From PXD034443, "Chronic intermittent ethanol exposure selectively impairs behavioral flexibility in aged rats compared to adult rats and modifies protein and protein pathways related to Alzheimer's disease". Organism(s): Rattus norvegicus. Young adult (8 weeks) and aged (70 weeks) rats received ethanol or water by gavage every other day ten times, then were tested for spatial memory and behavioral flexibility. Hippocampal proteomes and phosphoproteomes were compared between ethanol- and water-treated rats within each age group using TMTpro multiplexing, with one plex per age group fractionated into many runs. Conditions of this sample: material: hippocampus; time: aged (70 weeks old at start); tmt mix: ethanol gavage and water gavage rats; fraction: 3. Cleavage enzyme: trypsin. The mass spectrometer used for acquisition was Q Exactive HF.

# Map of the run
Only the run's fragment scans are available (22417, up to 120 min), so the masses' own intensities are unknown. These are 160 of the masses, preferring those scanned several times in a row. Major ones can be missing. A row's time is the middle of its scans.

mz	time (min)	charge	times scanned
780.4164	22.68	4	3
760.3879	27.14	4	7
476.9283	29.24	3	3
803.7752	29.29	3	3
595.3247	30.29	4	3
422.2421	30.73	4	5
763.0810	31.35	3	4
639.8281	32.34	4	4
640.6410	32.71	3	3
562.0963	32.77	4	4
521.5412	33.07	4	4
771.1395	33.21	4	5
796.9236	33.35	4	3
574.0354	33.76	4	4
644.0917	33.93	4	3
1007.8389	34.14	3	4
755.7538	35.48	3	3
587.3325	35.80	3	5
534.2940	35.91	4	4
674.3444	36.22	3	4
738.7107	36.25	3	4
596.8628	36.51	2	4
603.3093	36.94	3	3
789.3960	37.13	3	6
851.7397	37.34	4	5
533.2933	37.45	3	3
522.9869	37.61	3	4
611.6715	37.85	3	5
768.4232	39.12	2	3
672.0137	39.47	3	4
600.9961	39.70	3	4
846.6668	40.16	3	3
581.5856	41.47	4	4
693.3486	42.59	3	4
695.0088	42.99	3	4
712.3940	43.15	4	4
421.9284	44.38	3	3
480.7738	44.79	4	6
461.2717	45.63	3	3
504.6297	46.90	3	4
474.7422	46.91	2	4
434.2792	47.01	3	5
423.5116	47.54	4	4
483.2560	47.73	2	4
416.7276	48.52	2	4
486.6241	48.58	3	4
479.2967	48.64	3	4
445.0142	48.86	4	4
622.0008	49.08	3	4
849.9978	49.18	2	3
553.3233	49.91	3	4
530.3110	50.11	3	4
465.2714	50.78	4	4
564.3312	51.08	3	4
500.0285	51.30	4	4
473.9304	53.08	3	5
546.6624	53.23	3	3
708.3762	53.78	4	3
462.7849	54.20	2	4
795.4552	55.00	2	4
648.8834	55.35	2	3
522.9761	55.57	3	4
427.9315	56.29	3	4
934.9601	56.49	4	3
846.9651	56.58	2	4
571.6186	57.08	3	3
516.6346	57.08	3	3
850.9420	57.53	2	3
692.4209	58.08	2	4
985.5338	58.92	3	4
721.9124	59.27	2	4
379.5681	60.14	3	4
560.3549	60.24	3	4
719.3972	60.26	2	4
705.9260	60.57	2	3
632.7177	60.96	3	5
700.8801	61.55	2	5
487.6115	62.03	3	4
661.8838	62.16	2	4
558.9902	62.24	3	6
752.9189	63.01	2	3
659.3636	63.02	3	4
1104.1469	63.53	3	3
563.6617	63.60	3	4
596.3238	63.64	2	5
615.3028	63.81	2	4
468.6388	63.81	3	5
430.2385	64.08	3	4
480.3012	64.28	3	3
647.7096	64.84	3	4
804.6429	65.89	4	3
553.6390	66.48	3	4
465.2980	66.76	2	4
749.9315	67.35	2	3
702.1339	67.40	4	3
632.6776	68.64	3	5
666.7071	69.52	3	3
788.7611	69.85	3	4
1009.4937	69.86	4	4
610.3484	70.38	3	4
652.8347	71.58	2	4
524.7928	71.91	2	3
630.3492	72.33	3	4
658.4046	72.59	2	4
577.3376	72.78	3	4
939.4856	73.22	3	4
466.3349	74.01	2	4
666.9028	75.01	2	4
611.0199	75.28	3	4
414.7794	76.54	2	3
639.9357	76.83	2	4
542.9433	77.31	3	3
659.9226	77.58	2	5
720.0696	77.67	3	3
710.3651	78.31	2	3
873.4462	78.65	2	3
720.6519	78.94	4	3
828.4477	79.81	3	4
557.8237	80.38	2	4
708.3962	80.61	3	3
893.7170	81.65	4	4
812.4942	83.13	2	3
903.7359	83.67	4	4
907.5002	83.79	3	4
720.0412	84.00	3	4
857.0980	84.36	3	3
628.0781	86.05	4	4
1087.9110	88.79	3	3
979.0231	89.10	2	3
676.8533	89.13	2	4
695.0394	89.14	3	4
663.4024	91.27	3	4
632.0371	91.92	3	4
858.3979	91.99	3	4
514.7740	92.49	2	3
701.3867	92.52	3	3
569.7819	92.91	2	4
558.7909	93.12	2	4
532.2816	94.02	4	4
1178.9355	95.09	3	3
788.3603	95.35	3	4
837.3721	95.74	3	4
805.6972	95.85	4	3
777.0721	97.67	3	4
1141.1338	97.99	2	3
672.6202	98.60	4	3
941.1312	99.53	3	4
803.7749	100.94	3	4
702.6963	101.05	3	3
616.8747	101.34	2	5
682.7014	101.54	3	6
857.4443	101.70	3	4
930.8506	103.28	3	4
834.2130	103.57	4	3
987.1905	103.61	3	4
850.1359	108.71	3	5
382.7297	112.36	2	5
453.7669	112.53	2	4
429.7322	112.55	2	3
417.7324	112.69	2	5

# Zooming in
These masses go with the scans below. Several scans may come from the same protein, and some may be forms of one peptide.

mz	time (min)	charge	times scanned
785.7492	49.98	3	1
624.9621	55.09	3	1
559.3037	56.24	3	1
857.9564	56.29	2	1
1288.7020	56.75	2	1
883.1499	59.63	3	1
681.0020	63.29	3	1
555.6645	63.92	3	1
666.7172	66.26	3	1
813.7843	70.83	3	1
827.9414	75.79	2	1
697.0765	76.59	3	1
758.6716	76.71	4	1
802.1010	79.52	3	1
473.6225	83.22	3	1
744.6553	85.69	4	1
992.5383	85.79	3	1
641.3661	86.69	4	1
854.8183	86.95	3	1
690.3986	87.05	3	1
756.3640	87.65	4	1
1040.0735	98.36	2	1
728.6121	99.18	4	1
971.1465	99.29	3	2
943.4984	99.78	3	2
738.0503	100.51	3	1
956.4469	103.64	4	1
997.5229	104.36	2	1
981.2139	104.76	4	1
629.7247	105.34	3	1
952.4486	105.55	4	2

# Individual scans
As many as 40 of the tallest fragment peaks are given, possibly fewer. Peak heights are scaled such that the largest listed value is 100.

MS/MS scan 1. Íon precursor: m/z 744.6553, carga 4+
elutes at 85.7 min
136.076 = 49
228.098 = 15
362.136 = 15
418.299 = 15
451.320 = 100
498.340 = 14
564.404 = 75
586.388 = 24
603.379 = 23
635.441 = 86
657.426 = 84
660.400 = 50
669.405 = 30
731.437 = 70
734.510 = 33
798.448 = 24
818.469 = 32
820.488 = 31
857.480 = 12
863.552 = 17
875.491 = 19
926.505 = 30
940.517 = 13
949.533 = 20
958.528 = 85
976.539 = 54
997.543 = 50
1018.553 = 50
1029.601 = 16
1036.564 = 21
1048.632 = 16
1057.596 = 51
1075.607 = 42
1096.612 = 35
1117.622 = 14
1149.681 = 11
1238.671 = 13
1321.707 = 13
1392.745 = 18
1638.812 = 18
Sequence: (tmtpro)-IGQGASGTVYTAMDVATGQEVAIK(tmtpro), probability 99%
Source protein: Serine/threonine-protein kinase PAK 1 (Pak1, P35465)
Annotated peaks: 451.320: y1, 564.404: y2, 635.441: y3, 734.510: y4, 863.552: y5, 1048.632: y7, 1149.681: y8, 418.299: b1, 603.379: b3, 660.400: b4, 731.437: b5, 818.469: b6, 875.491: b7, 976.539: b8, 1075.607: b9, 1238.671: b10, 857.480: b7-H2O, 958.528: b8-H2O, 1057.596: b9-H2O, 1321.707: b11-H2O, 1392.745: b12-H2O, 1638.812: b14-H2O, 136.076: imm Y

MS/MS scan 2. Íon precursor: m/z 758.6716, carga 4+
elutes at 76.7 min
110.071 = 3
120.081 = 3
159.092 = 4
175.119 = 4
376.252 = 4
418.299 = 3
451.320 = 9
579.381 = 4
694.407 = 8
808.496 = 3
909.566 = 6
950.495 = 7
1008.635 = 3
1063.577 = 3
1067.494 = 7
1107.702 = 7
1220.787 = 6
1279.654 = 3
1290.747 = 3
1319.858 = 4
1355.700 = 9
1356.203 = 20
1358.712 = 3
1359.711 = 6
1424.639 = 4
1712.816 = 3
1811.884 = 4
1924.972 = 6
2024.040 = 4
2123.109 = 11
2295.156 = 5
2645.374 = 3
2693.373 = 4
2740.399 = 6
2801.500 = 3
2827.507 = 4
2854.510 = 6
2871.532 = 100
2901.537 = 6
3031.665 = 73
Sequence: (tmtpro)-K(tmtpro)GDVVIVLTGW(diox)RPGSGFTNTMR, probability 40%; else other, probability 60%
Source protein: Pyruvate kinase PKM (Pkm, P11980), if the peptide is right
Annotated peaks: 175.119: y1, 1067.494: y10, 1712.816: y15, 1811.884: y16, 1924.972: y17, 2024.040: y18, 2123.109: y19, 2295.156: y21, 909.566: b3, 1008.635: b4, 1107.702: b5, 1220.787: b6, 1319.858: b7, 1424.639: y12-NH3, 3031.665: p, 120.081: imm F, 159.092: imm W

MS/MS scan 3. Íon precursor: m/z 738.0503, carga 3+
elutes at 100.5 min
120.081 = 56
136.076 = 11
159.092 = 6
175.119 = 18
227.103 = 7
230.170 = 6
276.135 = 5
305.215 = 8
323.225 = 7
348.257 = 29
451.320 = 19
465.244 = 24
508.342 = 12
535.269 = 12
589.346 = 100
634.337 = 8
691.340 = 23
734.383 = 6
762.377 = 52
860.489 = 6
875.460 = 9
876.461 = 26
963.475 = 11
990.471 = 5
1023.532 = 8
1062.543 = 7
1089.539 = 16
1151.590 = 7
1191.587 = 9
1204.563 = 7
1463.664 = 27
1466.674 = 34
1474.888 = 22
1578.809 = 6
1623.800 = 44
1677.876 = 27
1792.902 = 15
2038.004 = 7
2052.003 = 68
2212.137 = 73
Sequence: (tmtpro)-DDVPFFGPPLPDPAVFR with a sodium ion in place of a proton (+21.982 Da); the site is not settled, probability 30%; else other, probability 70%
Source protein: Rap1 GTPase-activating protein (Rap1gap, A0A8I5ZN32), if the peptide is right
Annotated peaks: 175.119: y1, 589.346: y5, 1578.809: y14, 1677.876: y15, 1792.902: y16, 535.269: b2, 634.337: b3, 1623.800: b12, 2212.137: p, 120.081: imm F, 305.215: intact tag

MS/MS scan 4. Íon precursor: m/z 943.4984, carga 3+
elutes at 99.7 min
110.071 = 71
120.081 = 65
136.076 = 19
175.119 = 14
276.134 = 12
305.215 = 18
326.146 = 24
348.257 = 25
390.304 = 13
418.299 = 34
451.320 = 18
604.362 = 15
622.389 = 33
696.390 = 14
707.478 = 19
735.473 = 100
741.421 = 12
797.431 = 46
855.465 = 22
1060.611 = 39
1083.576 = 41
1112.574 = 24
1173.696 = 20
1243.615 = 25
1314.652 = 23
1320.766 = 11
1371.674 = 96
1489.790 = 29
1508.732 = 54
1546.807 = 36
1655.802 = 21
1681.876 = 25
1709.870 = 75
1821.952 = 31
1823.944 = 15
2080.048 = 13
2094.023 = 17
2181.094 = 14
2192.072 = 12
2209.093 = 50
Sequence: (tmtpro)-IFGLPGGNIFHGAMSLDQLYFAR, probability 99%
Source protein: Pyridine nucleotide-disulfide oxidoreductase domain-containing protein 2 (Pyroxd2, Q68FT3)
Annotated peaks: 175.119: y1, 797.431: y6, 1112.574: y9, 1243.615: y10, 1314.652: y11, 1371.674: y12, 1508.732: y13, 1655.802: y14, 2094.023: y19, 418.299: b1, 622.389: b3, 735.473: b4, 1060.611: b8, 1173.696: b9, 1320.766: b10, 390.304: a1, 707.478: a4, 326.146: int PGGN, 110.071: imm H, 120.081: imm F, 136.076: imm Y, 305.215: intact tag

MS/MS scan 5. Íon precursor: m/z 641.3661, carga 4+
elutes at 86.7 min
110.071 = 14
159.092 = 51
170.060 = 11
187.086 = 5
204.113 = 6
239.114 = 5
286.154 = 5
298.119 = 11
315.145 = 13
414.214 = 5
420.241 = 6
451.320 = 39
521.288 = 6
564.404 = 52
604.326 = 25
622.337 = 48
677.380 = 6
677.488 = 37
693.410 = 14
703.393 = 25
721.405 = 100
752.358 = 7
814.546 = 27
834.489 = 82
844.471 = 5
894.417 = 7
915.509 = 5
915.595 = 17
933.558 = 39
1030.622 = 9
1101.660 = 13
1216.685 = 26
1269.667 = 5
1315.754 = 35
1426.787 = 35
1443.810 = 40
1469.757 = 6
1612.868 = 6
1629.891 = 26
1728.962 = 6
Sequence: (tmtpro)-DTTVIVWQVDADTHLLK(tmtpro), probability 99%
Source protein: WD repeat-containing protein 26 (Wdr26, F1LTR1)
Annotated peaks: 451.320: y1, 564.404: y2, 677.488: y3, 814.546: y4, 915.595: y5, 1030.622: y6, 1101.660: y7, 1216.685: y8, 1315.754: y9, 1443.810: y10, 1629.891: y11, 1728.962: y12, 420.241: b1, 521.288: b2, 622.337: b3, 721.405: b4, 834.489: b5, 933.558: b6, 1426.787: y10-NH3, 1612.868: y11-NH3, 604.326: b3-H2O, 703.393: b4-H2O, 693.410: a4, 239.114: int TH, 286.154: int VW, 315.145: int WQ, 414.214: int VWQ, 110.071: imm H, 159.092: imm W

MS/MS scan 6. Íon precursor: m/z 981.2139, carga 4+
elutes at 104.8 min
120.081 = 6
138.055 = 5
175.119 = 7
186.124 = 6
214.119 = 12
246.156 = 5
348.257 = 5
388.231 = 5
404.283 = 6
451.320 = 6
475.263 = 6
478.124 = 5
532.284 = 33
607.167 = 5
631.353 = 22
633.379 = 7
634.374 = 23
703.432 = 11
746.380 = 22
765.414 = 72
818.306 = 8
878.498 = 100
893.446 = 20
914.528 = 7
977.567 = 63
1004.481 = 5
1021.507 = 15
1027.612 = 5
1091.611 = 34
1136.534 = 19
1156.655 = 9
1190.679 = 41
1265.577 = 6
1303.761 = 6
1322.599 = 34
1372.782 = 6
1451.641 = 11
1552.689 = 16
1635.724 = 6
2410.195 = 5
Sequence: (tmtpro)-VTEMLVNVLSIC(cam)SDDELM(ox)TEGEDQFDVGSAAAR, probability 99%
Source protein: Serine/threonine-protein phosphatase 2B catalytic subunit beta isoform (Ppp3cb, P20651)
Annotated peaks: 175.119: y1, 246.156: y2, 388.231: y4, 475.263: y5, 532.284: y6, 631.353: y7, 746.380: y8, 893.446: y9, 1021.507: y10, 1136.534: y11, 1265.577: y12, 1322.599: y13, 1451.641: y14, 1552.689: y15, 404.283: b1, 634.374: b3, 765.414: b4, 878.498: b5, 977.567: b6, 1091.611: b7, 1190.679: b8, 1303.761: b9, 1004.481: y10-NH3, 1635.724: y30-H2O 2+, 1372.782: b10-H2O, 186.124: int VN-CO, 214.119: int VN, 478.124: int C(cam)SDD, 120.081: imm F

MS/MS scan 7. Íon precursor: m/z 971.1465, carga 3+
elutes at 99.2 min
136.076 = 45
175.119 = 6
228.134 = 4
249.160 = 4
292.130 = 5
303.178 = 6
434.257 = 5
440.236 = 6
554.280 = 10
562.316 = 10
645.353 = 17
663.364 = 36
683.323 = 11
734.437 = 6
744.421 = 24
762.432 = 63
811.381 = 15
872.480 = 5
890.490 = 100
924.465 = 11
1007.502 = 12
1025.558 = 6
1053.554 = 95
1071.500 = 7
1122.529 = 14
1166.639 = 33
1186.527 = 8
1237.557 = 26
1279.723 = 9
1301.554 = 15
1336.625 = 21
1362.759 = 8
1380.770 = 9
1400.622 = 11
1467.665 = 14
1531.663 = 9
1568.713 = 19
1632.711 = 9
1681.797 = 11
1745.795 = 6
Sequence: (tmtpro)-EQTVQYILTMVDDM(ox)LQENHQR, probability 99%
Source protein: V-type proton ATPase subunit H (Atp6v1h, A0A0G2K9J2)
Annotated peaks: 175.119: y1, 303.178: y2, 440.236: y3, 554.280: y4, 683.323: y5, 811.381: y6, 924.465: y7, 1071.500: y8, 1186.527: y9, 1301.554: y10, 1400.622: y11, 1531.663: y12, 1632.711: y13, 1745.795: y14, 434.257: b1, 562.316: b2, 663.364: b3, 762.432: b4, 890.490: b5, 1053.554: b6, 1166.639: b7, 1279.723: b8, 1380.770: b9, 1007.502: y8-CH4SO, 1122.529: y9-CH4SO, 1237.557: y10-CH4SO, 1336.625: y11-CH4SO, 1467.665: y12-CH4SO, 1568.713: y13-CH4SO, 1681.797: y14-CH4SO, 645.353: b3-H2O, 744.421: b4-H2O, 872.480: b5-H2O, 1362.759: b9-H2O, 734.437: a4, 1025.558: a6, 228.134: int VQ, 292.130: int QY, 136.076: imm Y

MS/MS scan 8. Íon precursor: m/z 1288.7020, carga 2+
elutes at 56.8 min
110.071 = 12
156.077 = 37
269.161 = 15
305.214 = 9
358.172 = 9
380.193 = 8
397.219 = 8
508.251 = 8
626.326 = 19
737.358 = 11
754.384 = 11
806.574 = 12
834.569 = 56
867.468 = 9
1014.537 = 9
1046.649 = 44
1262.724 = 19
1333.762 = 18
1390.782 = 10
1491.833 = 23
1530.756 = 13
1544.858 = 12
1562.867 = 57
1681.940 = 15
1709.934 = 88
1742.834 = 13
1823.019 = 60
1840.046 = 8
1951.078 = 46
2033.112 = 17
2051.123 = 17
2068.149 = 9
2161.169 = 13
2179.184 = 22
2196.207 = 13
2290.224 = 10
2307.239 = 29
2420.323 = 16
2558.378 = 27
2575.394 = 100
Sequence: (tmtpro)-PK(tmtpro)PDSEAGTAFIQTQQLH, probability 99%
Source protein: Pyruvate kinase PKM (Pkm, P11980)
Annotated peaks: 156.077: y1, 269.161: y2, 397.219: y3, 626.326: y5, 754.384: y6, 867.468: y7, 1014.537: y8, 1530.756: y14, 1742.834: y16, 834.569: b2, 1046.649: b4, 1262.724: b6, 1333.762: b7, 1390.782: b8, 1491.833: b9, 1562.867: b10, 1709.934: b11, 1823.019: b12, 1951.078: b13, 380.193: y3-NH3, 508.251: y4-NH3, 737.358: y6-NH3, 1544.858: b10-H2O, 2290.224: b16-H2O, 806.574: a2, 1681.940: a11, 358.172: int QTQ, 110.071: imm H, 305.214: intact tag

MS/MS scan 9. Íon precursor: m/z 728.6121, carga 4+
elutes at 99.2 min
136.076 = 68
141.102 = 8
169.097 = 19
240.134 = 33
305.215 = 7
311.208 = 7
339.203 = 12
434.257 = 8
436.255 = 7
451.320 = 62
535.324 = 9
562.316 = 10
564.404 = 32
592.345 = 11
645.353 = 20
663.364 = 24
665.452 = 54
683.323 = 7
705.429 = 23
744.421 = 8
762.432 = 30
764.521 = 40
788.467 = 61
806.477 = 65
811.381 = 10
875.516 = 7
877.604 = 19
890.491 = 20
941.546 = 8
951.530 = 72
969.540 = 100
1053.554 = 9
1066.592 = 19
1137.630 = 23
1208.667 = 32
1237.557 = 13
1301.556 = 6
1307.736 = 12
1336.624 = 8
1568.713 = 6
The same neutral mass as scan 7, at another charge and at about the same time. Shared peaks include scan 7's b2, b3, b4, b5, b6, y5, y6 and y10.
Sequence: (tmtpro)-EQTVQYILTMVDDM(ox)LQENHQR, probability 90%
Source protein: V-type proton ATPase subunit H (Atp6v1h, A0A0G2K9J2)
Annotated peaks: 683.323: y5, 811.381: y6, 1301.556: y10, 434.257: b1, 562.316: b2, 663.364: b3, 762.432: b4, 890.491: b5, 1053.554: b6, 1237.557: y10-CH4SO, 1336.624: y11-CH4SO, 1568.713: y13-CH4SO, 645.353: b3-H2O, 744.421: b4-H2O, 136.076: imm Y, 305.215: intact tag

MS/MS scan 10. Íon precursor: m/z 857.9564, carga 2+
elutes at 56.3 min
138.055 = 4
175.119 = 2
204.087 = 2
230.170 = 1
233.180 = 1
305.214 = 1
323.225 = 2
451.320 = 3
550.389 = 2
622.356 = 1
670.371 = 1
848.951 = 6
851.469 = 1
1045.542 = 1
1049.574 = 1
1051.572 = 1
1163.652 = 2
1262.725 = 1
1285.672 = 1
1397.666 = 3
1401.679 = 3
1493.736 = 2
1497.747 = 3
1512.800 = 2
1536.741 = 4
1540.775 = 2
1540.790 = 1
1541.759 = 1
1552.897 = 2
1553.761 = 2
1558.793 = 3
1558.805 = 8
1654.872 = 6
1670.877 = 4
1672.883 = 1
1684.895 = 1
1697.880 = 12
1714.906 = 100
Sequence: (tmtpro)-TIEYLQPNPASR and a sodium ion in place of a proton (+21.982 Da), position not fixed by the fragments, probability 40%; else other, probability 60%
Source protein: Endophilin-A1 (Sh3gl2, O35179) (or a close relative), if the peptide is right
Annotated peaks: 175.119: y1, 1045.542: y9, 670.371: b3, 1285.672: b8, 1540.790: b11, 1512.800: a11, 848.951: p-H2O 2+, 1714.906: p, 305.214: intact tag

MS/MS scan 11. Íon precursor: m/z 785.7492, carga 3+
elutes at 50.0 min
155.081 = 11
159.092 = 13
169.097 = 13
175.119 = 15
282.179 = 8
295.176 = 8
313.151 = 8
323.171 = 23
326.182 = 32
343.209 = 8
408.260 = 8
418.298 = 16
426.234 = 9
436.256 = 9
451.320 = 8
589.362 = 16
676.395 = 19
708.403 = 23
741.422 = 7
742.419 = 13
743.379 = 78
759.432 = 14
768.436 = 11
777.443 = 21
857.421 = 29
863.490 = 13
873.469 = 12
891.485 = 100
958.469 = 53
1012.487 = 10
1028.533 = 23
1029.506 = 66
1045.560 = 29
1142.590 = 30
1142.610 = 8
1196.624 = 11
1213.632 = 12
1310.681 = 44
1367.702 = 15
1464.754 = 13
Sequence: (tmtpro)-IGNSTNPGPALATNPQNAASR, probability 99%
Source protein: Voltage-dependent P/Q-type calcium channel subunit alpha-1A (Cacna1a, P54282)
Annotated peaks: 175.119: y1, 743.379: y7, 857.421: y8, 958.469: y9, 1029.506: y10, 1142.590: y11, 1310.681: y13, 1367.702: y14, 1464.754: y15, 418.298: b1, 589.362: b3, 676.395: b4, 777.443: b5, 891.485: b6, 1045.560: b8, 1142.610: b9, 1012.487: y10-NH3, 759.432: b5-H2O, 873.469: b6-H2O, 1028.533: b8-NH3, 1196.624: b10-NH3, 863.490: a6, 155.081: int PG, 169.097: int PA, 282.179: int PAL, 313.151: int TNP, 323.171: int PGPA, 436.256: int PGPAL

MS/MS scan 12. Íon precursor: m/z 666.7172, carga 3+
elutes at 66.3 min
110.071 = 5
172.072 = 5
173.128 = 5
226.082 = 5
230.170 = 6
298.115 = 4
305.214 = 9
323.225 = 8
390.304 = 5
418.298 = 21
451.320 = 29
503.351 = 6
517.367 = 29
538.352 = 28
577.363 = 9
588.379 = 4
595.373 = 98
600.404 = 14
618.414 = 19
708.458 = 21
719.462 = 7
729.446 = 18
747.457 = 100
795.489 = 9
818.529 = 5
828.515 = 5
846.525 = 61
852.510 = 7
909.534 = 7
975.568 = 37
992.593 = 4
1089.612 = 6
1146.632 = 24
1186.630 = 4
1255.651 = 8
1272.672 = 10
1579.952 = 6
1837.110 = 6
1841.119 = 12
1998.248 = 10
Sequence: (tmtpro)-LVTEVENGGSLGSK(tmtpro), probability 99%
Source protein: Pyruvate kinase PKM (Pkm, P11980)
Annotated peaks: 451.320: y1, 538.352: y2, 595.373: y3, 708.458: y4, 795.489: y5, 852.510: y6, 909.534: y7, 418.298: b1, 517.367: b2, 618.414: b3, 747.457: b4, 846.525: b5, 975.568: b6, 1089.612: b7, 1146.632: b8, 577.363: y3-H2O, 600.404: b3-H2O, 729.446: b4-H2O, 828.515: b5-H2O, 1186.630: b9-NH3, 1272.672: b10-H2O, 390.304: a1, 719.462: a4, 818.529: a5, 172.072: int NG, 305.214: intact tag

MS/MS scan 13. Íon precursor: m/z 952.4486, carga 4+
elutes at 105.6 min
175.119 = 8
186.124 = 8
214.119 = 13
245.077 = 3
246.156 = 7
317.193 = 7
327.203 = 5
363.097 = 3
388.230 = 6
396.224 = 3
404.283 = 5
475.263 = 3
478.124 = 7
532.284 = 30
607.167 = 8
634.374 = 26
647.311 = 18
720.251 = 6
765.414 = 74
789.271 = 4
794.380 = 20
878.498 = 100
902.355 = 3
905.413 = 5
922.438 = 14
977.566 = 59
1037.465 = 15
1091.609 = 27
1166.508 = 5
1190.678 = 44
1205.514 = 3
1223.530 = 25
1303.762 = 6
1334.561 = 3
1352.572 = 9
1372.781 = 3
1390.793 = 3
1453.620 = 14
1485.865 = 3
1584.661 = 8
Sequence: (tmtpro)-VTEMLVNVLSIC(cam)SDDELMTEGEDQFDGSAAAR, probability 99%
Source protein: a variant or close relative of Serine/threonine-protein phosphatase 2B catalytic subunit beta isoform (Ppp3cb, P20651)
Annotated peaks: 175.119: y1, 246.156: y2, 317.193: y3, 388.230: y4, 475.263: y5, 532.284: y6, 647.311: y7, 794.380: y8, 922.438: y9, 1037.465: y10, 1166.508: y11, 1223.530: y12, 1352.572: y13, 1453.620: y14, 1584.661: y15, 404.283: b1, 634.374: b3, 765.414: b4, 878.498: b5, 977.566: b6, 1091.609: b7, 1190.678: b8, 1303.762: b9, 1390.793: b10, 905.413: y9-NH3, 1205.514: y12-H2O, 1334.561: y13-H2O, 1372.781: b10-H2O, 1485.865: b11-H2O, 186.124: int VN-CO, 214.119: int VN, 245.077: int DE, 327.203: int LVN, 363.097: int C(cam)SD, 478.124: int C(cam)SDD

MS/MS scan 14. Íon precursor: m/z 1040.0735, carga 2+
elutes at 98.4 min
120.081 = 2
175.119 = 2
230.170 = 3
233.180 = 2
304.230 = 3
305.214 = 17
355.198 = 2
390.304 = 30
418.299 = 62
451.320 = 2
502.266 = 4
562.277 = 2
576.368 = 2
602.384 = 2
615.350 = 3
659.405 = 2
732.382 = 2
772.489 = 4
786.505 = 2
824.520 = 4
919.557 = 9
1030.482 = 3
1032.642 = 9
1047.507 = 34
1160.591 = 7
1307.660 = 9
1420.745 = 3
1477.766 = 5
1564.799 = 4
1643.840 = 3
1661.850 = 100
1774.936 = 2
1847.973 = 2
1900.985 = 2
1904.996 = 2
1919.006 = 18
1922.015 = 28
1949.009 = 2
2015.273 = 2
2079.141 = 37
Sequence: (tmtpro)-IPSGLFIPSMAVGAMAGR, probability 99%
Source protein: H(+)/Cl(-) exchange transporter 4 (Clcn4, P51794)
Annotated peaks: 175.119: y1, 562.277: y6, 732.382: y8, 1047.507: y11, 1160.591: y12, 1307.660: y13, 1420.745: y14, 1477.766: y15, 1564.799: y16, 1661.850: y17, 418.299: b1, 602.384: b3, 659.405: b4, 772.489: b5, 919.557: b6, 1032.642: b7, 1030.482: y11-NH3, 1643.840: y17-H2O, 390.304: a1, 2079.141: p, 355.198: int PSGL, 502.266: int PSGLF, 615.350: int PSGLFI, 120.081: imm F, 305.214: intact tag

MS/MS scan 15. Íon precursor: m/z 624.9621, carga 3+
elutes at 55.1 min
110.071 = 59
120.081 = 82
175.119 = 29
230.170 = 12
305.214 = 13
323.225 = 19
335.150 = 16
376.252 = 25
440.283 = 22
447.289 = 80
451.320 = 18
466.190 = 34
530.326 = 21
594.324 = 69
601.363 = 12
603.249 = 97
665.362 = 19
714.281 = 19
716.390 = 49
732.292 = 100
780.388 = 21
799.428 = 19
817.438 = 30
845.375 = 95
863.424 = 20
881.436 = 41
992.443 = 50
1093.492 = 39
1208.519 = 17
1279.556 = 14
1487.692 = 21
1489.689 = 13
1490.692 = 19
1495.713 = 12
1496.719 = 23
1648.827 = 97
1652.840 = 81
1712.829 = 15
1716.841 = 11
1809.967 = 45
Sequence: (tmtpro)-AAM(ox)ADTFLEHMC(cam)R, probability 99%
Source protein: Pyruvate kinase PKM (Pkm, P11980)
Annotated peaks: 175.119: y1, 335.150: y2, 466.190: y3, 603.249: y4, 732.292: y5, 845.375: y6, 992.443: y7, 1093.492: y8, 1208.519: y9, 1279.556: y10, 376.252: b1, 447.289: b2, 594.324: b3, 665.362: b4, 780.388: b5, 881.436: b6, 714.281: y5-H2O, 530.326: b3-CH4SO, 601.363: b4-CH4SO, 716.390: b5-CH4SO, 817.438: b6-CH4SO, 863.424: b6-H2O, 110.071: imm H, 120.081: imm F, 305.214: intact tag

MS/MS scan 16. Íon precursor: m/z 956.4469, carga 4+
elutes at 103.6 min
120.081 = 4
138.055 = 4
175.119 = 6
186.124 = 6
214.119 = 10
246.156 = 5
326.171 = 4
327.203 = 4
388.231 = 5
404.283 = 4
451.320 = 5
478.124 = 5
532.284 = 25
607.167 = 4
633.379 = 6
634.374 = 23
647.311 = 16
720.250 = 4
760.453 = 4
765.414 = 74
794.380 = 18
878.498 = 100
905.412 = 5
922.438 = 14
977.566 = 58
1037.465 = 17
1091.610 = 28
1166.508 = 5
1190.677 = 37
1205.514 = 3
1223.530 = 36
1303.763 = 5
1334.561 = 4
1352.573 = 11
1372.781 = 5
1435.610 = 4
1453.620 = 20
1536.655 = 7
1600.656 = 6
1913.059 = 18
Relative to scan 13, the neutral mass is about 15.99 Da heavier. Shared peaks include scan 13's y7, y8, y9, y10, y11, y12, y13 and y14. Moved by the same mass: scan 13's y15 to 1600.656.
Sequence: (tmtpro)-VTEMLVNVLSIC(cam)SDDELM(ox)TEGEDQFDGSAAAR, probability 99%
Source protein: a variant or close relative of Serine/threonine-protein phosphatase 2B catalytic subunit beta isoform (Ppp3cb, P20651)
Annotated peaks: 175.119: y1, 246.156: y2, 388.231: y4, 532.284: y6, 647.311: y7, 794.380: y8, 922.438: y9, 1037.465: y10, 1166.508: y11, 1223.530: y12, 1352.573: y13, 1453.620: y14, 1600.656: y15, 404.283: b1, 634.374: b3, 765.414: b4, 878.498: b5, 977.566: b6, 1091.610: b7, 1190.677: b8, 1303.763: b9, 905.412: y9-NH3, 1205.514: y12-H2O, 1334.561: y13-H2O, 1435.610: y14-H2O, 1536.655: y15-CH4SO, 1372.781: b10-H2O, 186.124: int VN-CO, 214.119: int VN, 327.203: int LVN, 478.124: int C(cam)SDD, 120.081: imm F

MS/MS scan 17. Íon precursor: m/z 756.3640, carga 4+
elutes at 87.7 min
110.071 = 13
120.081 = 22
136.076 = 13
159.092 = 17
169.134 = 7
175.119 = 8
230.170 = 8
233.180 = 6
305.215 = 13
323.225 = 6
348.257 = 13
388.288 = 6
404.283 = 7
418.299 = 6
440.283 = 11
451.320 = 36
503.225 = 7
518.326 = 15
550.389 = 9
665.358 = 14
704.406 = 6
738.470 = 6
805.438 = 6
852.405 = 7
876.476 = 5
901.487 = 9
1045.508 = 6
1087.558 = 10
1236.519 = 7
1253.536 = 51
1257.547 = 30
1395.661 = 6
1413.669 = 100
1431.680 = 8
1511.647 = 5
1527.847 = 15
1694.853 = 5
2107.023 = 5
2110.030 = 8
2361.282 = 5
Sequence: (tmtpro)-VNWQSYLQGQM(ox)ISAEDC(cam)EFIQR, probability 60%; else other, probability 40%
Source protein: V-type proton ATPase subunit H (Atp6v1h, A0A0G2K9J2), if the peptide is right
Annotated peaks: 175.119: y1, 852.405: y6, 404.283: b1, 518.326: b2, 704.406: b3, 901.487: b5-H2O, 120.081: imm F, 136.076: imm Y, 159.092: imm W, 305.215: intact tag

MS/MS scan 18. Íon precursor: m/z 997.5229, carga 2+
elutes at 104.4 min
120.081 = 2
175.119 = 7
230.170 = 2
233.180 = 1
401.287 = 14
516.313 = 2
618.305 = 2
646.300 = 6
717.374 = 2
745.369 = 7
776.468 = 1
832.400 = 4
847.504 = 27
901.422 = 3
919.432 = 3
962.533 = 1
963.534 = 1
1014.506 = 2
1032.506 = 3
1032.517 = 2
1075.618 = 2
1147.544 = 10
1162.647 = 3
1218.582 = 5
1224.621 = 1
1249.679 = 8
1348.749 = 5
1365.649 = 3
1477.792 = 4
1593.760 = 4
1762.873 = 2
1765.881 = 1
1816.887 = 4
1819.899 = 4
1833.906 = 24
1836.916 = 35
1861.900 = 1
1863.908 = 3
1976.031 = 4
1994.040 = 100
Sequence: no peptide assigned

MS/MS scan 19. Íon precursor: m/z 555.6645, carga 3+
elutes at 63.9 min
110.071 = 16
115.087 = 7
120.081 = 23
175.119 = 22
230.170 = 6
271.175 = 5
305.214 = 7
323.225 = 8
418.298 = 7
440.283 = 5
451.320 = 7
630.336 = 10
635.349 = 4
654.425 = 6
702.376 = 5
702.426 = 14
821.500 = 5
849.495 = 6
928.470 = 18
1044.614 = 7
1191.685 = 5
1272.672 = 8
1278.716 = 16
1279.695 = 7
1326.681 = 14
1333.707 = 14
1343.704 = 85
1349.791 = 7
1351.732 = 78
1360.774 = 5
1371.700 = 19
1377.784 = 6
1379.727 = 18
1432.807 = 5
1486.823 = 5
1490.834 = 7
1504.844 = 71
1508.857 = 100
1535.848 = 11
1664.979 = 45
Sequence: (tmtpro)-K(tmtpro)FC(cam)FSVLR, probability 90%
Source protein: CD99 antigen-like protein 2 (Cd99l4, A0ABK0LJB7)
Annotated peaks: 175.119: y1, 928.470: y7, 1044.614: b3, 1191.685: b4, 1278.716: b5, 1377.784: b6, 271.175: y2-NH3, 1349.791: a6, 1664.979: p, 120.081: imm F, 305.214: intact tag

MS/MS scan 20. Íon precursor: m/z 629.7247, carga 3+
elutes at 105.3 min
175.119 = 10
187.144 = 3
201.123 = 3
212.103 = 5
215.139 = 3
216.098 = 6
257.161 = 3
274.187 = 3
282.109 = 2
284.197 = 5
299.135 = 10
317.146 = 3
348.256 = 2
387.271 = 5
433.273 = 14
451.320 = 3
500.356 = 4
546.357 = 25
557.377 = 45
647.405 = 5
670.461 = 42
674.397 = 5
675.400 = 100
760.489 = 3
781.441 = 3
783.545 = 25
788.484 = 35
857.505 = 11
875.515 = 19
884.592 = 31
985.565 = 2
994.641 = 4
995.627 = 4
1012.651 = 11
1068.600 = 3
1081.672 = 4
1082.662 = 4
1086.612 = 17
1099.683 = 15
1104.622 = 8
Sequence: (tmtpro)-GALEISQTLLGIIVR, probability 99%
Source protein: WD repeat-containing protein 26 (Wdr26, F1LTR1)
Annotated peaks: 175.119: y1, 274.187: y2, 387.271: y3, 500.356: y4, 557.377: y5, 670.461: y6, 783.545: y7, 884.592: y8, 1012.651: y9, 1099.683: y10, 433.273: b2, 546.357: b3, 675.400: b4, 788.484: b5, 875.515: b6, 1104.622: b8, 257.161: y2-NH3, 994.641: y9-H2O, 995.627: y9-NH3, 1081.672: y10-H2O, 1082.662: y10-NH3, 857.505: b6-H2O, 985.565: b7-H2O, 1086.612: b8-H2O, 647.405: a4, 760.489: a5, 187.144: int TL-CO, 201.123: int IS, 215.139: int TL, 216.098: int SQ, 284.197: int LLG, 299.135: int SQT-H2O, 317.146: int SQT

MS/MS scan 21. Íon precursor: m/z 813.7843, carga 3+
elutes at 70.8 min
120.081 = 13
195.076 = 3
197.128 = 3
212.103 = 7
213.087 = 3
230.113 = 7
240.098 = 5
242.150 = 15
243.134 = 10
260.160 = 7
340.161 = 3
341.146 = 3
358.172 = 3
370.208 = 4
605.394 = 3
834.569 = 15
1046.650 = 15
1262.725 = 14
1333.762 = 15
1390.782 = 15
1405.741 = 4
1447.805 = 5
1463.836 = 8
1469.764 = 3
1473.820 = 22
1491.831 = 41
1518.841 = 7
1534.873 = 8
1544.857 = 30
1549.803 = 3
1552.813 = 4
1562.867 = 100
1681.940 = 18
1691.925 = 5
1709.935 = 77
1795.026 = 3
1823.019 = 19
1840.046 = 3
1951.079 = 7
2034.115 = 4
Against scan 8, the neutral mass is about 137.06 Da lighter. Recurring here: that scan's b6, b7, b8, b9, b10, b11, b12 and b13. Moved by the same mass: scan 8's y3 to 260.160 (y2 here).
Sequence: (tmtpro)-PK(tmtpro)PDSEAGTAFIQTQQL, probability 99%
Source protein: Pyruvate kinase PKM (Pkm, P11980)
Annotated peaks: 260.160: y2, 834.569: b2, 1046.650: b4, 1262.725: b6, 1333.762: b7, 1390.782: b8, 1491.831: b9, 1562.867: b10, 1709.935: b11, 1823.019: b12, 1951.079: b13, 242.150: y2-H2O, 243.134: y2-NH3, 370.208: y3-H2O, 1473.820: b9-H2O, 1544.857: b10-H2O, 1691.925: b11-H2O, 2034.115: b14-H2O, 1463.836: a9, 1534.873: a10, 1681.940: a11, 1795.026: a12, 212.103: int QT-H2O, 213.087: int PD, 230.113: int QT, 340.161: int QTQ-H2O, 358.172: int QTQ, 120.081: imm F

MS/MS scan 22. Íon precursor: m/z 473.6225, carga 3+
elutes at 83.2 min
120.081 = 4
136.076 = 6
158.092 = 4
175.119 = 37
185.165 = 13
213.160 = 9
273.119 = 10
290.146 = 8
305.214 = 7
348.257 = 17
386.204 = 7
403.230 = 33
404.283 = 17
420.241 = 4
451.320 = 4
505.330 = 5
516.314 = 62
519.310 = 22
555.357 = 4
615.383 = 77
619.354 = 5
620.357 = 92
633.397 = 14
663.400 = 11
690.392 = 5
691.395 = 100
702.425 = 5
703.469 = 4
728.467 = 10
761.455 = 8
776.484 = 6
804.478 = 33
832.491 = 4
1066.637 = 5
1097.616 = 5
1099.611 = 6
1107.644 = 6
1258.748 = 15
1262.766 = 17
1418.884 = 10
Sequence: (tmtpro)-VTDAIVLLDR, probability 99%
Source protein: Uridine 5'-monophosphate synthase (Umps, A0ABK0M2N2)
Annotated peaks: 175.119: y1, 290.146: y2, 403.230: y3, 516.314: y4, 615.383: y5, 728.467: y6, 404.283: b1, 505.330: b2, 620.357: b3, 691.395: b4, 804.478: b5, 158.092: y1-NH3, 273.119: y2-NH3, 386.204: y3-NH3, 663.400: a4, 776.484: a5, 185.165: int IV-CO, 213.160: int IV, 305.214: intact tag

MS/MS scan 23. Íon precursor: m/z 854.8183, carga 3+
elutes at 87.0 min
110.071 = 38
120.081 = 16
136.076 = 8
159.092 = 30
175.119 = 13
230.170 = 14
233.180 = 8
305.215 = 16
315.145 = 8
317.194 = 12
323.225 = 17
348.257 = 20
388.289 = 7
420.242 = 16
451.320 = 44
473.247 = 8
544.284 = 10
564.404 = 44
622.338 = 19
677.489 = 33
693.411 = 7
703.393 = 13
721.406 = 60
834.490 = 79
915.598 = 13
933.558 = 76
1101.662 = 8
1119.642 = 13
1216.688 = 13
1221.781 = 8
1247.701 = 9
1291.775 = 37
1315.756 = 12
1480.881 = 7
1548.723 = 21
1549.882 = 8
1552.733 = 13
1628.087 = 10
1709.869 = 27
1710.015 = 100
Same neutral mass as scan 5, at another charge and at about the same time. The peaks in common include that scan's b6, y1, y2, y3, y5, y7, y8 and y9.
Sequence: (tmtpro)-DTTVIVWQVDADTHLLK(tmtpro), probability 99%
Source protein: WD repeat-containing protein 26 (Wdr26, F1LTR1)
Annotated peaks: 451.320: y1, 564.404: y2, 677.489: y3, 915.598: y5, 1101.662: y7, 1216.688: y8, 1315.756: y9, 420.242: b1, 622.338: b3, 721.406: b4, 834.490: b5, 933.558: b6, 1119.642: b7, 1247.701: b8, 703.393: b4-H2O, 693.411: a4, 315.145: int WQ, 110.071: imm H, 159.092: imm W, 305.215: intact tag

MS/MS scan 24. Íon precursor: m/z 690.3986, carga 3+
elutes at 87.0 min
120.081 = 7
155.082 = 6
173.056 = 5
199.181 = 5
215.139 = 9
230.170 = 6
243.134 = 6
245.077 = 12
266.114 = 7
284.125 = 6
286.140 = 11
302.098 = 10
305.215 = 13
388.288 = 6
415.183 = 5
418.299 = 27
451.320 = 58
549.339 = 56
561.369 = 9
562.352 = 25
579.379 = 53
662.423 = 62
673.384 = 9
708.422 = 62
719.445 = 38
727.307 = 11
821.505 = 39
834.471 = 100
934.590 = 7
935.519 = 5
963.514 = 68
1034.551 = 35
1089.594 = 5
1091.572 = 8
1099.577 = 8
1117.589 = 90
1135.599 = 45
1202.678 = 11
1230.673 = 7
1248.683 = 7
Sequence: (tmtpro)-IMLGDEATLLEQK(tmtpro), probability 99%
Source protein: Nuclear pore complex protein Nup85 (Nup85, Q4QQS8)
Annotated peaks: 451.320: y1, 579.379: y2, 708.422: y3, 821.505: y4, 934.590: y5, 418.299: b1, 549.339: b2, 662.423: b3, 719.445: b4, 834.471: b5, 963.514: b6, 1034.551: b7, 1135.599: b8, 1248.683: b9, 561.369: y2-H2O, 562.352: y2-NH3, 1117.589: b8-H2O, 1230.673: b9-H2O, 935.519: a6, 173.056: int GD, 215.139: int TL, 243.134: int LE, 245.077: int DE, 286.140: int LGD, 302.098: int GDE, 415.183: int LGDE, 305.215: intact tag

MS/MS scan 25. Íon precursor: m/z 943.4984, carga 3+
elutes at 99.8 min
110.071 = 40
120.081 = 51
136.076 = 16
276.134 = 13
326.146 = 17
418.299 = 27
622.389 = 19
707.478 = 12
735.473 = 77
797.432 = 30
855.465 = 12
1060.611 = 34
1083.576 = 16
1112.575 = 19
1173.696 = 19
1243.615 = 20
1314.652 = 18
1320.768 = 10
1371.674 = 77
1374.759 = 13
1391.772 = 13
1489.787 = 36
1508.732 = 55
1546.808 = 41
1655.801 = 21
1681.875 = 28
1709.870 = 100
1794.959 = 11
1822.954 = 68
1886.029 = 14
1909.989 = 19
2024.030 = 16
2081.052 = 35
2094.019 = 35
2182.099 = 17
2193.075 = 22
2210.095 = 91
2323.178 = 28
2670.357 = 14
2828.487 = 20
The same precursor as scan 4 and at about the same time. Shared peaks include scan 4's y6, y9, y10, y11, y12, y13, y14 and y19.
Sequence: (tmtpro)-IFGLPGGNIFHGAMSLDQLYFAR, probability 99%
Source protein: Pyridine nucleotide-disulfide oxidoreductase domain-containing protein 2 (Pyroxd2, Q68FT3)
Annotated peaks: 797.432: y6, 1112.575: y9, 1243.615: y10, 1314.652: y11, 1371.674: y12, 1508.732: y13, 1655.801: y14, 2094.019: y19, 418.299: b1, 622.389: b3, 735.473: b4, 1060.611: b8, 1173.696: b9, 1320.768: b10, 707.478: a4, 2828.487: p, 326.146: int PGGN, 110.071: imm H, 120.081: imm F, 136.076: imm Y

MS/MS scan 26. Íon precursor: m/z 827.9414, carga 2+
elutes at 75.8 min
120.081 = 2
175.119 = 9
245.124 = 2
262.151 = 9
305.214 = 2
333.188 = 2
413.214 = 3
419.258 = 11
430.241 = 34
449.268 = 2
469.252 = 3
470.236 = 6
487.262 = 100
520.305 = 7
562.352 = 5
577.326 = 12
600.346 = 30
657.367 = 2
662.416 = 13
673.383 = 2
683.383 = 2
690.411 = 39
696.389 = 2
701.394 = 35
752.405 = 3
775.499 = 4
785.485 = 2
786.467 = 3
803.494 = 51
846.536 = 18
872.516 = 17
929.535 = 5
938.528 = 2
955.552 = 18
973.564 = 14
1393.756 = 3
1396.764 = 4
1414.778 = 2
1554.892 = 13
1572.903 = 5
Sequence: (tmtpro)-NTGIIC(triox)TIGPASR, probability 90%
Source protein: Pyruvate kinase PKM (Pkm, P11980)
Annotated peaks: 175.119: y1, 262.151: y2, 333.188: y3, 430.241: y4, 487.262: y5, 600.346: y6, 701.394: y7, 419.258: b1, 520.305: b2, 577.326: b3, 690.411: b4, 803.494: b5, 245.124: y2-NH3, 413.214: y4-NH3, 469.252: y5-H2O, 470.236: y5-NH3, 683.383: y7-H2O, 673.383: b4-NH3, 785.485: b5-H2O, 786.467: b5-NH3, 662.416: a4, 775.499: a5, 305.214: intact tag

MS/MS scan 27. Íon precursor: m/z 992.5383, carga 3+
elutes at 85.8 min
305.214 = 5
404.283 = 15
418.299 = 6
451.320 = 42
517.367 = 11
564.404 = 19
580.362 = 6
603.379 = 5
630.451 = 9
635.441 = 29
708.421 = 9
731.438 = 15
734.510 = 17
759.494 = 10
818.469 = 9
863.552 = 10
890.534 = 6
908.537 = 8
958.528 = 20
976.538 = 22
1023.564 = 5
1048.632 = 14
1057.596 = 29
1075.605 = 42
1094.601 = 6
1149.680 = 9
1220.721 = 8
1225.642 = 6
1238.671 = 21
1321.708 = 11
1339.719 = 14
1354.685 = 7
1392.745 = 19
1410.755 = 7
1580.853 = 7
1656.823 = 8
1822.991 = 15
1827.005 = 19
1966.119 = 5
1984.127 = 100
The same neutral mass as scan 1, in a different charge state and at about the same time. Recurring here: that scan's b10, y1, y2, y3, y4, y5, y7 and y8.
Sequence: (tmtpro)-IGQGASGTVYTAMDVATGQEVAIK(tmtpro), probability 99%
Source protein: Serine/threonine-protein kinase PAK 1 (Pak1, P35465)
Annotated peaks: 451.320: y1, 564.404: y2, 635.441: y3, 734.510: y4, 863.552: y5, 1048.632: y7, 1149.680: y8, 1220.721: y9, 418.299: b1, 603.379: b3, 731.438: b5, 818.469: b6, 976.538: b8, 1075.605: b9, 1238.671: b10, 1339.719: b11, 1410.755: b12, 1656.823: b14, 958.528: b8-H2O, 1057.596: b9-H2O, 1321.708: b11-H2O, 1392.745: b12-H2O, 305.214: intact tag

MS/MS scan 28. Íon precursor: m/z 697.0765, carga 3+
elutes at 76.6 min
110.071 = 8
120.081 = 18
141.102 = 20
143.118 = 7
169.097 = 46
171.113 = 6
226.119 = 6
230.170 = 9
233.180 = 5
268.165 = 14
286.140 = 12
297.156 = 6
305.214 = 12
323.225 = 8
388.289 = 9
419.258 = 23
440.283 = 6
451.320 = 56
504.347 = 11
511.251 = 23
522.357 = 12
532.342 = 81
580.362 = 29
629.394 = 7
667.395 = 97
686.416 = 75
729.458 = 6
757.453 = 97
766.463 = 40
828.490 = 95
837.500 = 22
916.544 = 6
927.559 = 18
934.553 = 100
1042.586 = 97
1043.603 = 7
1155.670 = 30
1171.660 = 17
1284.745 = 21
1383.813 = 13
Sequence: (tmtpro)-NLPGAAVDLPAVSEK(tmtpro), probability 99%
Source protein: Pyruvate kinase PKM (Pkm, P11980)
Annotated peaks: 451.320: y1, 580.362: y2, 667.395: y3, 766.463: y4, 837.500: y5, 934.553: y6, 419.258: b1, 532.342: b2, 629.394: b3, 686.416: b4, 757.453: b5, 828.490: b6, 927.559: b7, 1042.586: b8, 1155.670: b9, 916.544: y6-H2O, 504.347: a2, 729.458: a5, 141.102: int PA-CO, 143.118: int AV-CO, 169.097: int PA, 171.113: int AV, 226.119: int PGA, 268.165: int LPG, 286.140: int AVD, 297.156: int PGAA, 511.251: int PGAAVD, 305.214: intact tag

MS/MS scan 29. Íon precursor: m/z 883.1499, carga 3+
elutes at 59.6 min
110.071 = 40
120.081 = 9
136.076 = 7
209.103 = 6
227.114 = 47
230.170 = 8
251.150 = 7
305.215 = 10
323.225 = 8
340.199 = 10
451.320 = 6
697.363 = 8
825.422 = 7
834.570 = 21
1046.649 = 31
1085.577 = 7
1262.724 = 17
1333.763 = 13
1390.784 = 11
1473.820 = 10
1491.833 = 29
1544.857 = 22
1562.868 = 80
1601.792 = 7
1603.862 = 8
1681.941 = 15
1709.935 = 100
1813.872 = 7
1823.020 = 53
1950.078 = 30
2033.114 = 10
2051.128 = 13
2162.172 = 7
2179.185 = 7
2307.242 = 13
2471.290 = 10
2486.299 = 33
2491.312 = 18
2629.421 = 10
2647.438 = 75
Compared with scan 8, the neutral mass is about 71.04 Da heavier. Shared peaks include that scan's b4, b6, b7, b8, b9, b10, b11 and b12. Moved by the same mass: scan 8's y1 to 227.114 (y2 here), y2 to 340.199 (y3 here), y5 to 697.363 (y6 here), y6 to 825.422 (y7 here), y8 to 1085.577 (y9 here).
Sequence: (tmtpro)-PK(tmtpro)PDSEAGTAFIQTQQLHA, probability 99%
Source protein: Pyruvate kinase PKM (Pkm, P11980)
Annotated peaks: 227.114: y2, 340.199: y3, 697.363: y6, 825.422: y7, 1085.577: y9, 1601.792: y15, 1813.872: y17, 834.570: b2, 1046.649: b4, 1262.724: b6, 1333.763: b7, 1390.784: b8, 1491.833: b9, 1562.868: b10, 1709.935: b11, 1823.020: b12, 209.103: y2-H2O, 1473.820: b9-H2O, 1544.857: b10-H2O, 2162.172: b15-H2O, 1681.941: a11, 2647.438: p, 251.150: int LH, 110.071: imm H, 120.081: imm F, 305.215: intact tag

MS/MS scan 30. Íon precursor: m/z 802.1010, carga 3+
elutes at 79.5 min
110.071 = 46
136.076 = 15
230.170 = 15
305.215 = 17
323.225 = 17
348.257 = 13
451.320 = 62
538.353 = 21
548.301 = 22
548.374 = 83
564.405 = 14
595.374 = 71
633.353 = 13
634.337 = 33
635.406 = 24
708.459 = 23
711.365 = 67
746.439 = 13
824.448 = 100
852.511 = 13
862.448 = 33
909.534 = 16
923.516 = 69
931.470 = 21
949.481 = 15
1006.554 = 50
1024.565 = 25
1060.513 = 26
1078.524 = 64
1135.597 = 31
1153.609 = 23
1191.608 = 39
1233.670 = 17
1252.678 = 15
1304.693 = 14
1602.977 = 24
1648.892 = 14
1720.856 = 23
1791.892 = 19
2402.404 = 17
Compared with scan 12, this peptide measures about 406.15 Da heavier. Shared peaks include scan 12's y1, y2, y3, y4, y6 and y7. Shifted by that mass: that scan's b1 to 824.448 (b5 here), b2 to 923.516 (b6 here), b3 to 1024.565 (b7 here), b4 to 1153.609 (b8 here), b5 to 1252.678 (b9 here).
Sequence: (tmtpro)-GADYLVTEVENGGSLGSK(tmtpro), probability 99%
Source protein: Pyruvate kinase PKM (Pkm, P11980)
Annotated peaks: 451.320: y1, 538.353: y2, 595.374: y3, 708.459: y4, 852.511: y6, 909.534: y7, 548.301: b3, 711.365: b4, 824.448: b5, 923.516: b6, 1024.565: b7, 1153.609: b8, 1252.678: b9, 1233.670: y10-H2O, 1006.554: b7-H2O, 1135.597: b8-H2O, 136.076: imm Y, 305.215: intact tag

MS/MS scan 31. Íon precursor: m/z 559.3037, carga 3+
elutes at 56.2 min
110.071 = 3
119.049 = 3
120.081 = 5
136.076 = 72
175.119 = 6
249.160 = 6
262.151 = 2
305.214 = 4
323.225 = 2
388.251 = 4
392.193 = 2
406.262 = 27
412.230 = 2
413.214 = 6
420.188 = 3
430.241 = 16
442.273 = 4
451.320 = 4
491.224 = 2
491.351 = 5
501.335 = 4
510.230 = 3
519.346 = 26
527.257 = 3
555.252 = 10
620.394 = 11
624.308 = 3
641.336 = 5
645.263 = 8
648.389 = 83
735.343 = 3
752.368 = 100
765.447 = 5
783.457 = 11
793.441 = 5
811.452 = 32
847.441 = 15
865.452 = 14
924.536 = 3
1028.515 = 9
Sequence: (tmtpro)-TIEYLQ(-nh3)PNPASR, probability 45%; else (tmtpro)-TIEYLQPN(-nh3)PASR, probability 25%; else other, probability 30%
The fragments leave the site open.
Source protein: Endophilin-A1 (Sh3gl2, O35179) (or a close relative), if the peptide is right
Annotated peaks (first sequence): 175.119: y1, 262.151: y2, 430.241: y4, 641.336: y6, 752.368: y7, 865.452: y8, 1028.515: y9, 406.262: b1, 519.346: b2, 648.389: b3, 811.452: b4, 924.536: b5, 412.230: y4-H2O, 413.214: y4-NH3, 527.257: y5-NH3, 624.308: y6-NH3, 735.343: y7-NH3, 847.441: y8-H2O, 501.335: b2-H2O, 793.441: b4-H2O, 491.351: a2, 620.394: a3, 783.457: a4, 420.188: int Q(-nh3)PNP, 136.076: imm Y, 305.214: intact tag

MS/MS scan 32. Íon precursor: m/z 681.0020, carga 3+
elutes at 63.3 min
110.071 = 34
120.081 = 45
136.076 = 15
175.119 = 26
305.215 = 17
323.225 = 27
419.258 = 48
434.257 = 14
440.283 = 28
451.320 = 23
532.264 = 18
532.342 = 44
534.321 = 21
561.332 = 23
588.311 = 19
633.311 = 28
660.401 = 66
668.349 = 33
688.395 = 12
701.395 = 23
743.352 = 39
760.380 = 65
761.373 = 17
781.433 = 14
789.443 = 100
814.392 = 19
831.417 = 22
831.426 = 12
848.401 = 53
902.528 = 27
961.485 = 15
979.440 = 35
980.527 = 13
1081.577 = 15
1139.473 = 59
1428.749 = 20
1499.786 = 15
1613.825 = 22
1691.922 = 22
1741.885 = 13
Sequence: (tmtpro)-NIQEIC(cam)MSQTGWNR, probability 99%
Source protein: Glucose-6-phosphate 1-dehydrogenase (G6pdx, P05370)
Annotated peaks: 175.119: y1, 532.264: y4, 633.311: y5, 761.373: y6, 848.401: y7, 979.440: y8, 1139.473: y9, 419.258: b1, 532.342: b2, 660.401: b3, 789.443: b4, 902.528: b5, 743.352: y6-H2O, 305.215: intact tag

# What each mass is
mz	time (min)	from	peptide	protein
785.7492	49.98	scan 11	(tmtpro)-IGNSTNPGPALATNPQNAASR	Cacna1a
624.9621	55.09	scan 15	(tmtpro)-AAM(ox)ADTFLEHMC(cam)R	Pkm
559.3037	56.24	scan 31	(tmtpro)-TIEYLQ(-nh3)PNPASR (only a guess)	Sh3gl2 (or a close relative), if the peptide is right
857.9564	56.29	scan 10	(tmtpro)-TIEYLQPNPASR, carrying a sodium ion in place of a proton (+21.982 Da) at an undetermined site (only a guess)	Sh3gl2 (or a close relative), if the peptide is right
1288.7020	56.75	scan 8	(tmtpro)-PK(tmtpro)PDSEAGTAFIQTQQLH	Pkm
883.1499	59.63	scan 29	(tmtpro)-PK(tmtpro)PDSEAGTAFIQTQQLHA	Pkm
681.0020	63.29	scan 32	(tmtpro)-NIQEIC(cam)MSQTGWNR	G6pdx
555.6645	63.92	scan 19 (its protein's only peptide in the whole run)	(tmtpro)-K(tmtpro)FC(cam)FSVLR	Cd99l4 (rests on one peptide)
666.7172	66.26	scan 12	(tmtpro)-LVTEVENGGSLGSK(tmtpro)	Pkm
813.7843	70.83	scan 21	(tmtpro)-PK(tmtpro)PDSEAGTAFIQTQQL	Pkm
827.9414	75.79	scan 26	(tmtpro)-NTGIIC(triox)TIGPASR	Pkm
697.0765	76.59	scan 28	(tmtpro)-NLPGAAVDLPAVSEK(tmtpro)	Pkm
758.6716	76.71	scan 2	(tmtpro)-K(tmtpro)GDVVIVLTGW(diox)RPGSGFTNTMR (only a guess)	Pkm, if the peptide is right
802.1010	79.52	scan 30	(tmtpro)-GADYLVTEVENGGSLGSK(tmtpro)	Pkm
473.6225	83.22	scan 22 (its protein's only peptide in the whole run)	(tmtpro)-VTDAIVLLDR	Umps (rests on one peptide)
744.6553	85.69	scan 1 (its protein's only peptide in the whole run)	(tmtpro)-IGQGASGTVYTAMDVATGQEVAIK(tmtpro)	Pak1 (rests on one peptide)
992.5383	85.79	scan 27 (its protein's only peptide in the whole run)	(tmtpro)-IGQGASGTVYTAMDVATGQEVAIK(tmtpro)	Pak1 (rests on one peptide)
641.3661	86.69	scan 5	(tmtpro)-DTTVIVWQVDADTHLLK(tmtpro)	Wdr26
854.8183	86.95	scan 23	(tmtpro)-DTTVIVWQVDADTHLLK(tmtpro)	Wdr26
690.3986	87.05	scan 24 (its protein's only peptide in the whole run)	(tmtpro)-IMLGDEATLLEQK(tmtpro)	Nup85 (rests on one peptide)
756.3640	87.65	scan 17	(tmtpro)-VNWQSYLQGQM(ox)ISAEDC(cam)EFIQR (uncertain)	Atp6v1h, if the peptide is right
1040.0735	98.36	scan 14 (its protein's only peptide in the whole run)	(tmtpro)-IPSGLFIPSMAVGAMAGR	Clcn4 (rests on one peptide)
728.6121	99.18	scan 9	(tmtpro)-EQTVQYILTMVDDM(ox)LQENHQR	Atp6v1h
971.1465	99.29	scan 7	(tmtpro)-EQTVQYILTMVDDM(ox)LQENHQR	Atp6v1h
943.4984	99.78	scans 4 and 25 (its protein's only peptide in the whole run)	(tmtpro)-IFGLPGGNIFHGAMSLDQLYFAR	Pyroxd2 (rests on one peptide)
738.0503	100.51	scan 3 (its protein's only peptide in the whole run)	(tmtpro)-DDVPFFGPPLPDPAVFR plus a sodium ion in place of a proton (+21.982 Da), site not determined (only a guess)	Rap1gap, if the peptide is right (rests on one peptide)
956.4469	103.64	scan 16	(tmtpro)-VTEMLVNVLSIC(cam)SDDELM(ox)TEGEDQFDGSAAAR	a variant or close relative of Ppp3cb
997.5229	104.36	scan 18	unknown	-
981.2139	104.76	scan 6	(tmtpro)-VTEMLVNVLSIC(cam)SDDELM(ox)TEGEDQFDVGSAAAR	Ppp3cb
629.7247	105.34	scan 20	(tmtpro)-GALEISQTLLGIIVR	Wdr26
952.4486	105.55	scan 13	(tmtpro)-VTEMLVNVLSIC(cam)SDDELMTEGEDQFDGSAAAR	a variant or close relative of Ppp3cb

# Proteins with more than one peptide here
- Scans 5, 20 and 23: 2 peptides of WD repeat-containing protein 26 (Wdr26, F1LTR1). These scans cover residues 49-63 and 229-245 of its 514 residues.
- Scans 6, 13 and 16: 2 peptides of Serine/threonine-protein phosphatase 2B catalytic subunit beta isoform (Ppp3cb, P20651) or of its close relatives.
- Scans 8, 12, 15, 21, 26, 28, 29 and 30: 8 peptides of Pyruvate kinase PKM (Pkm, P11980). These scans cover residues 2-32, 44-56, 189-206 and 210-224 of its 531 residues. Scan 2 may belong here too.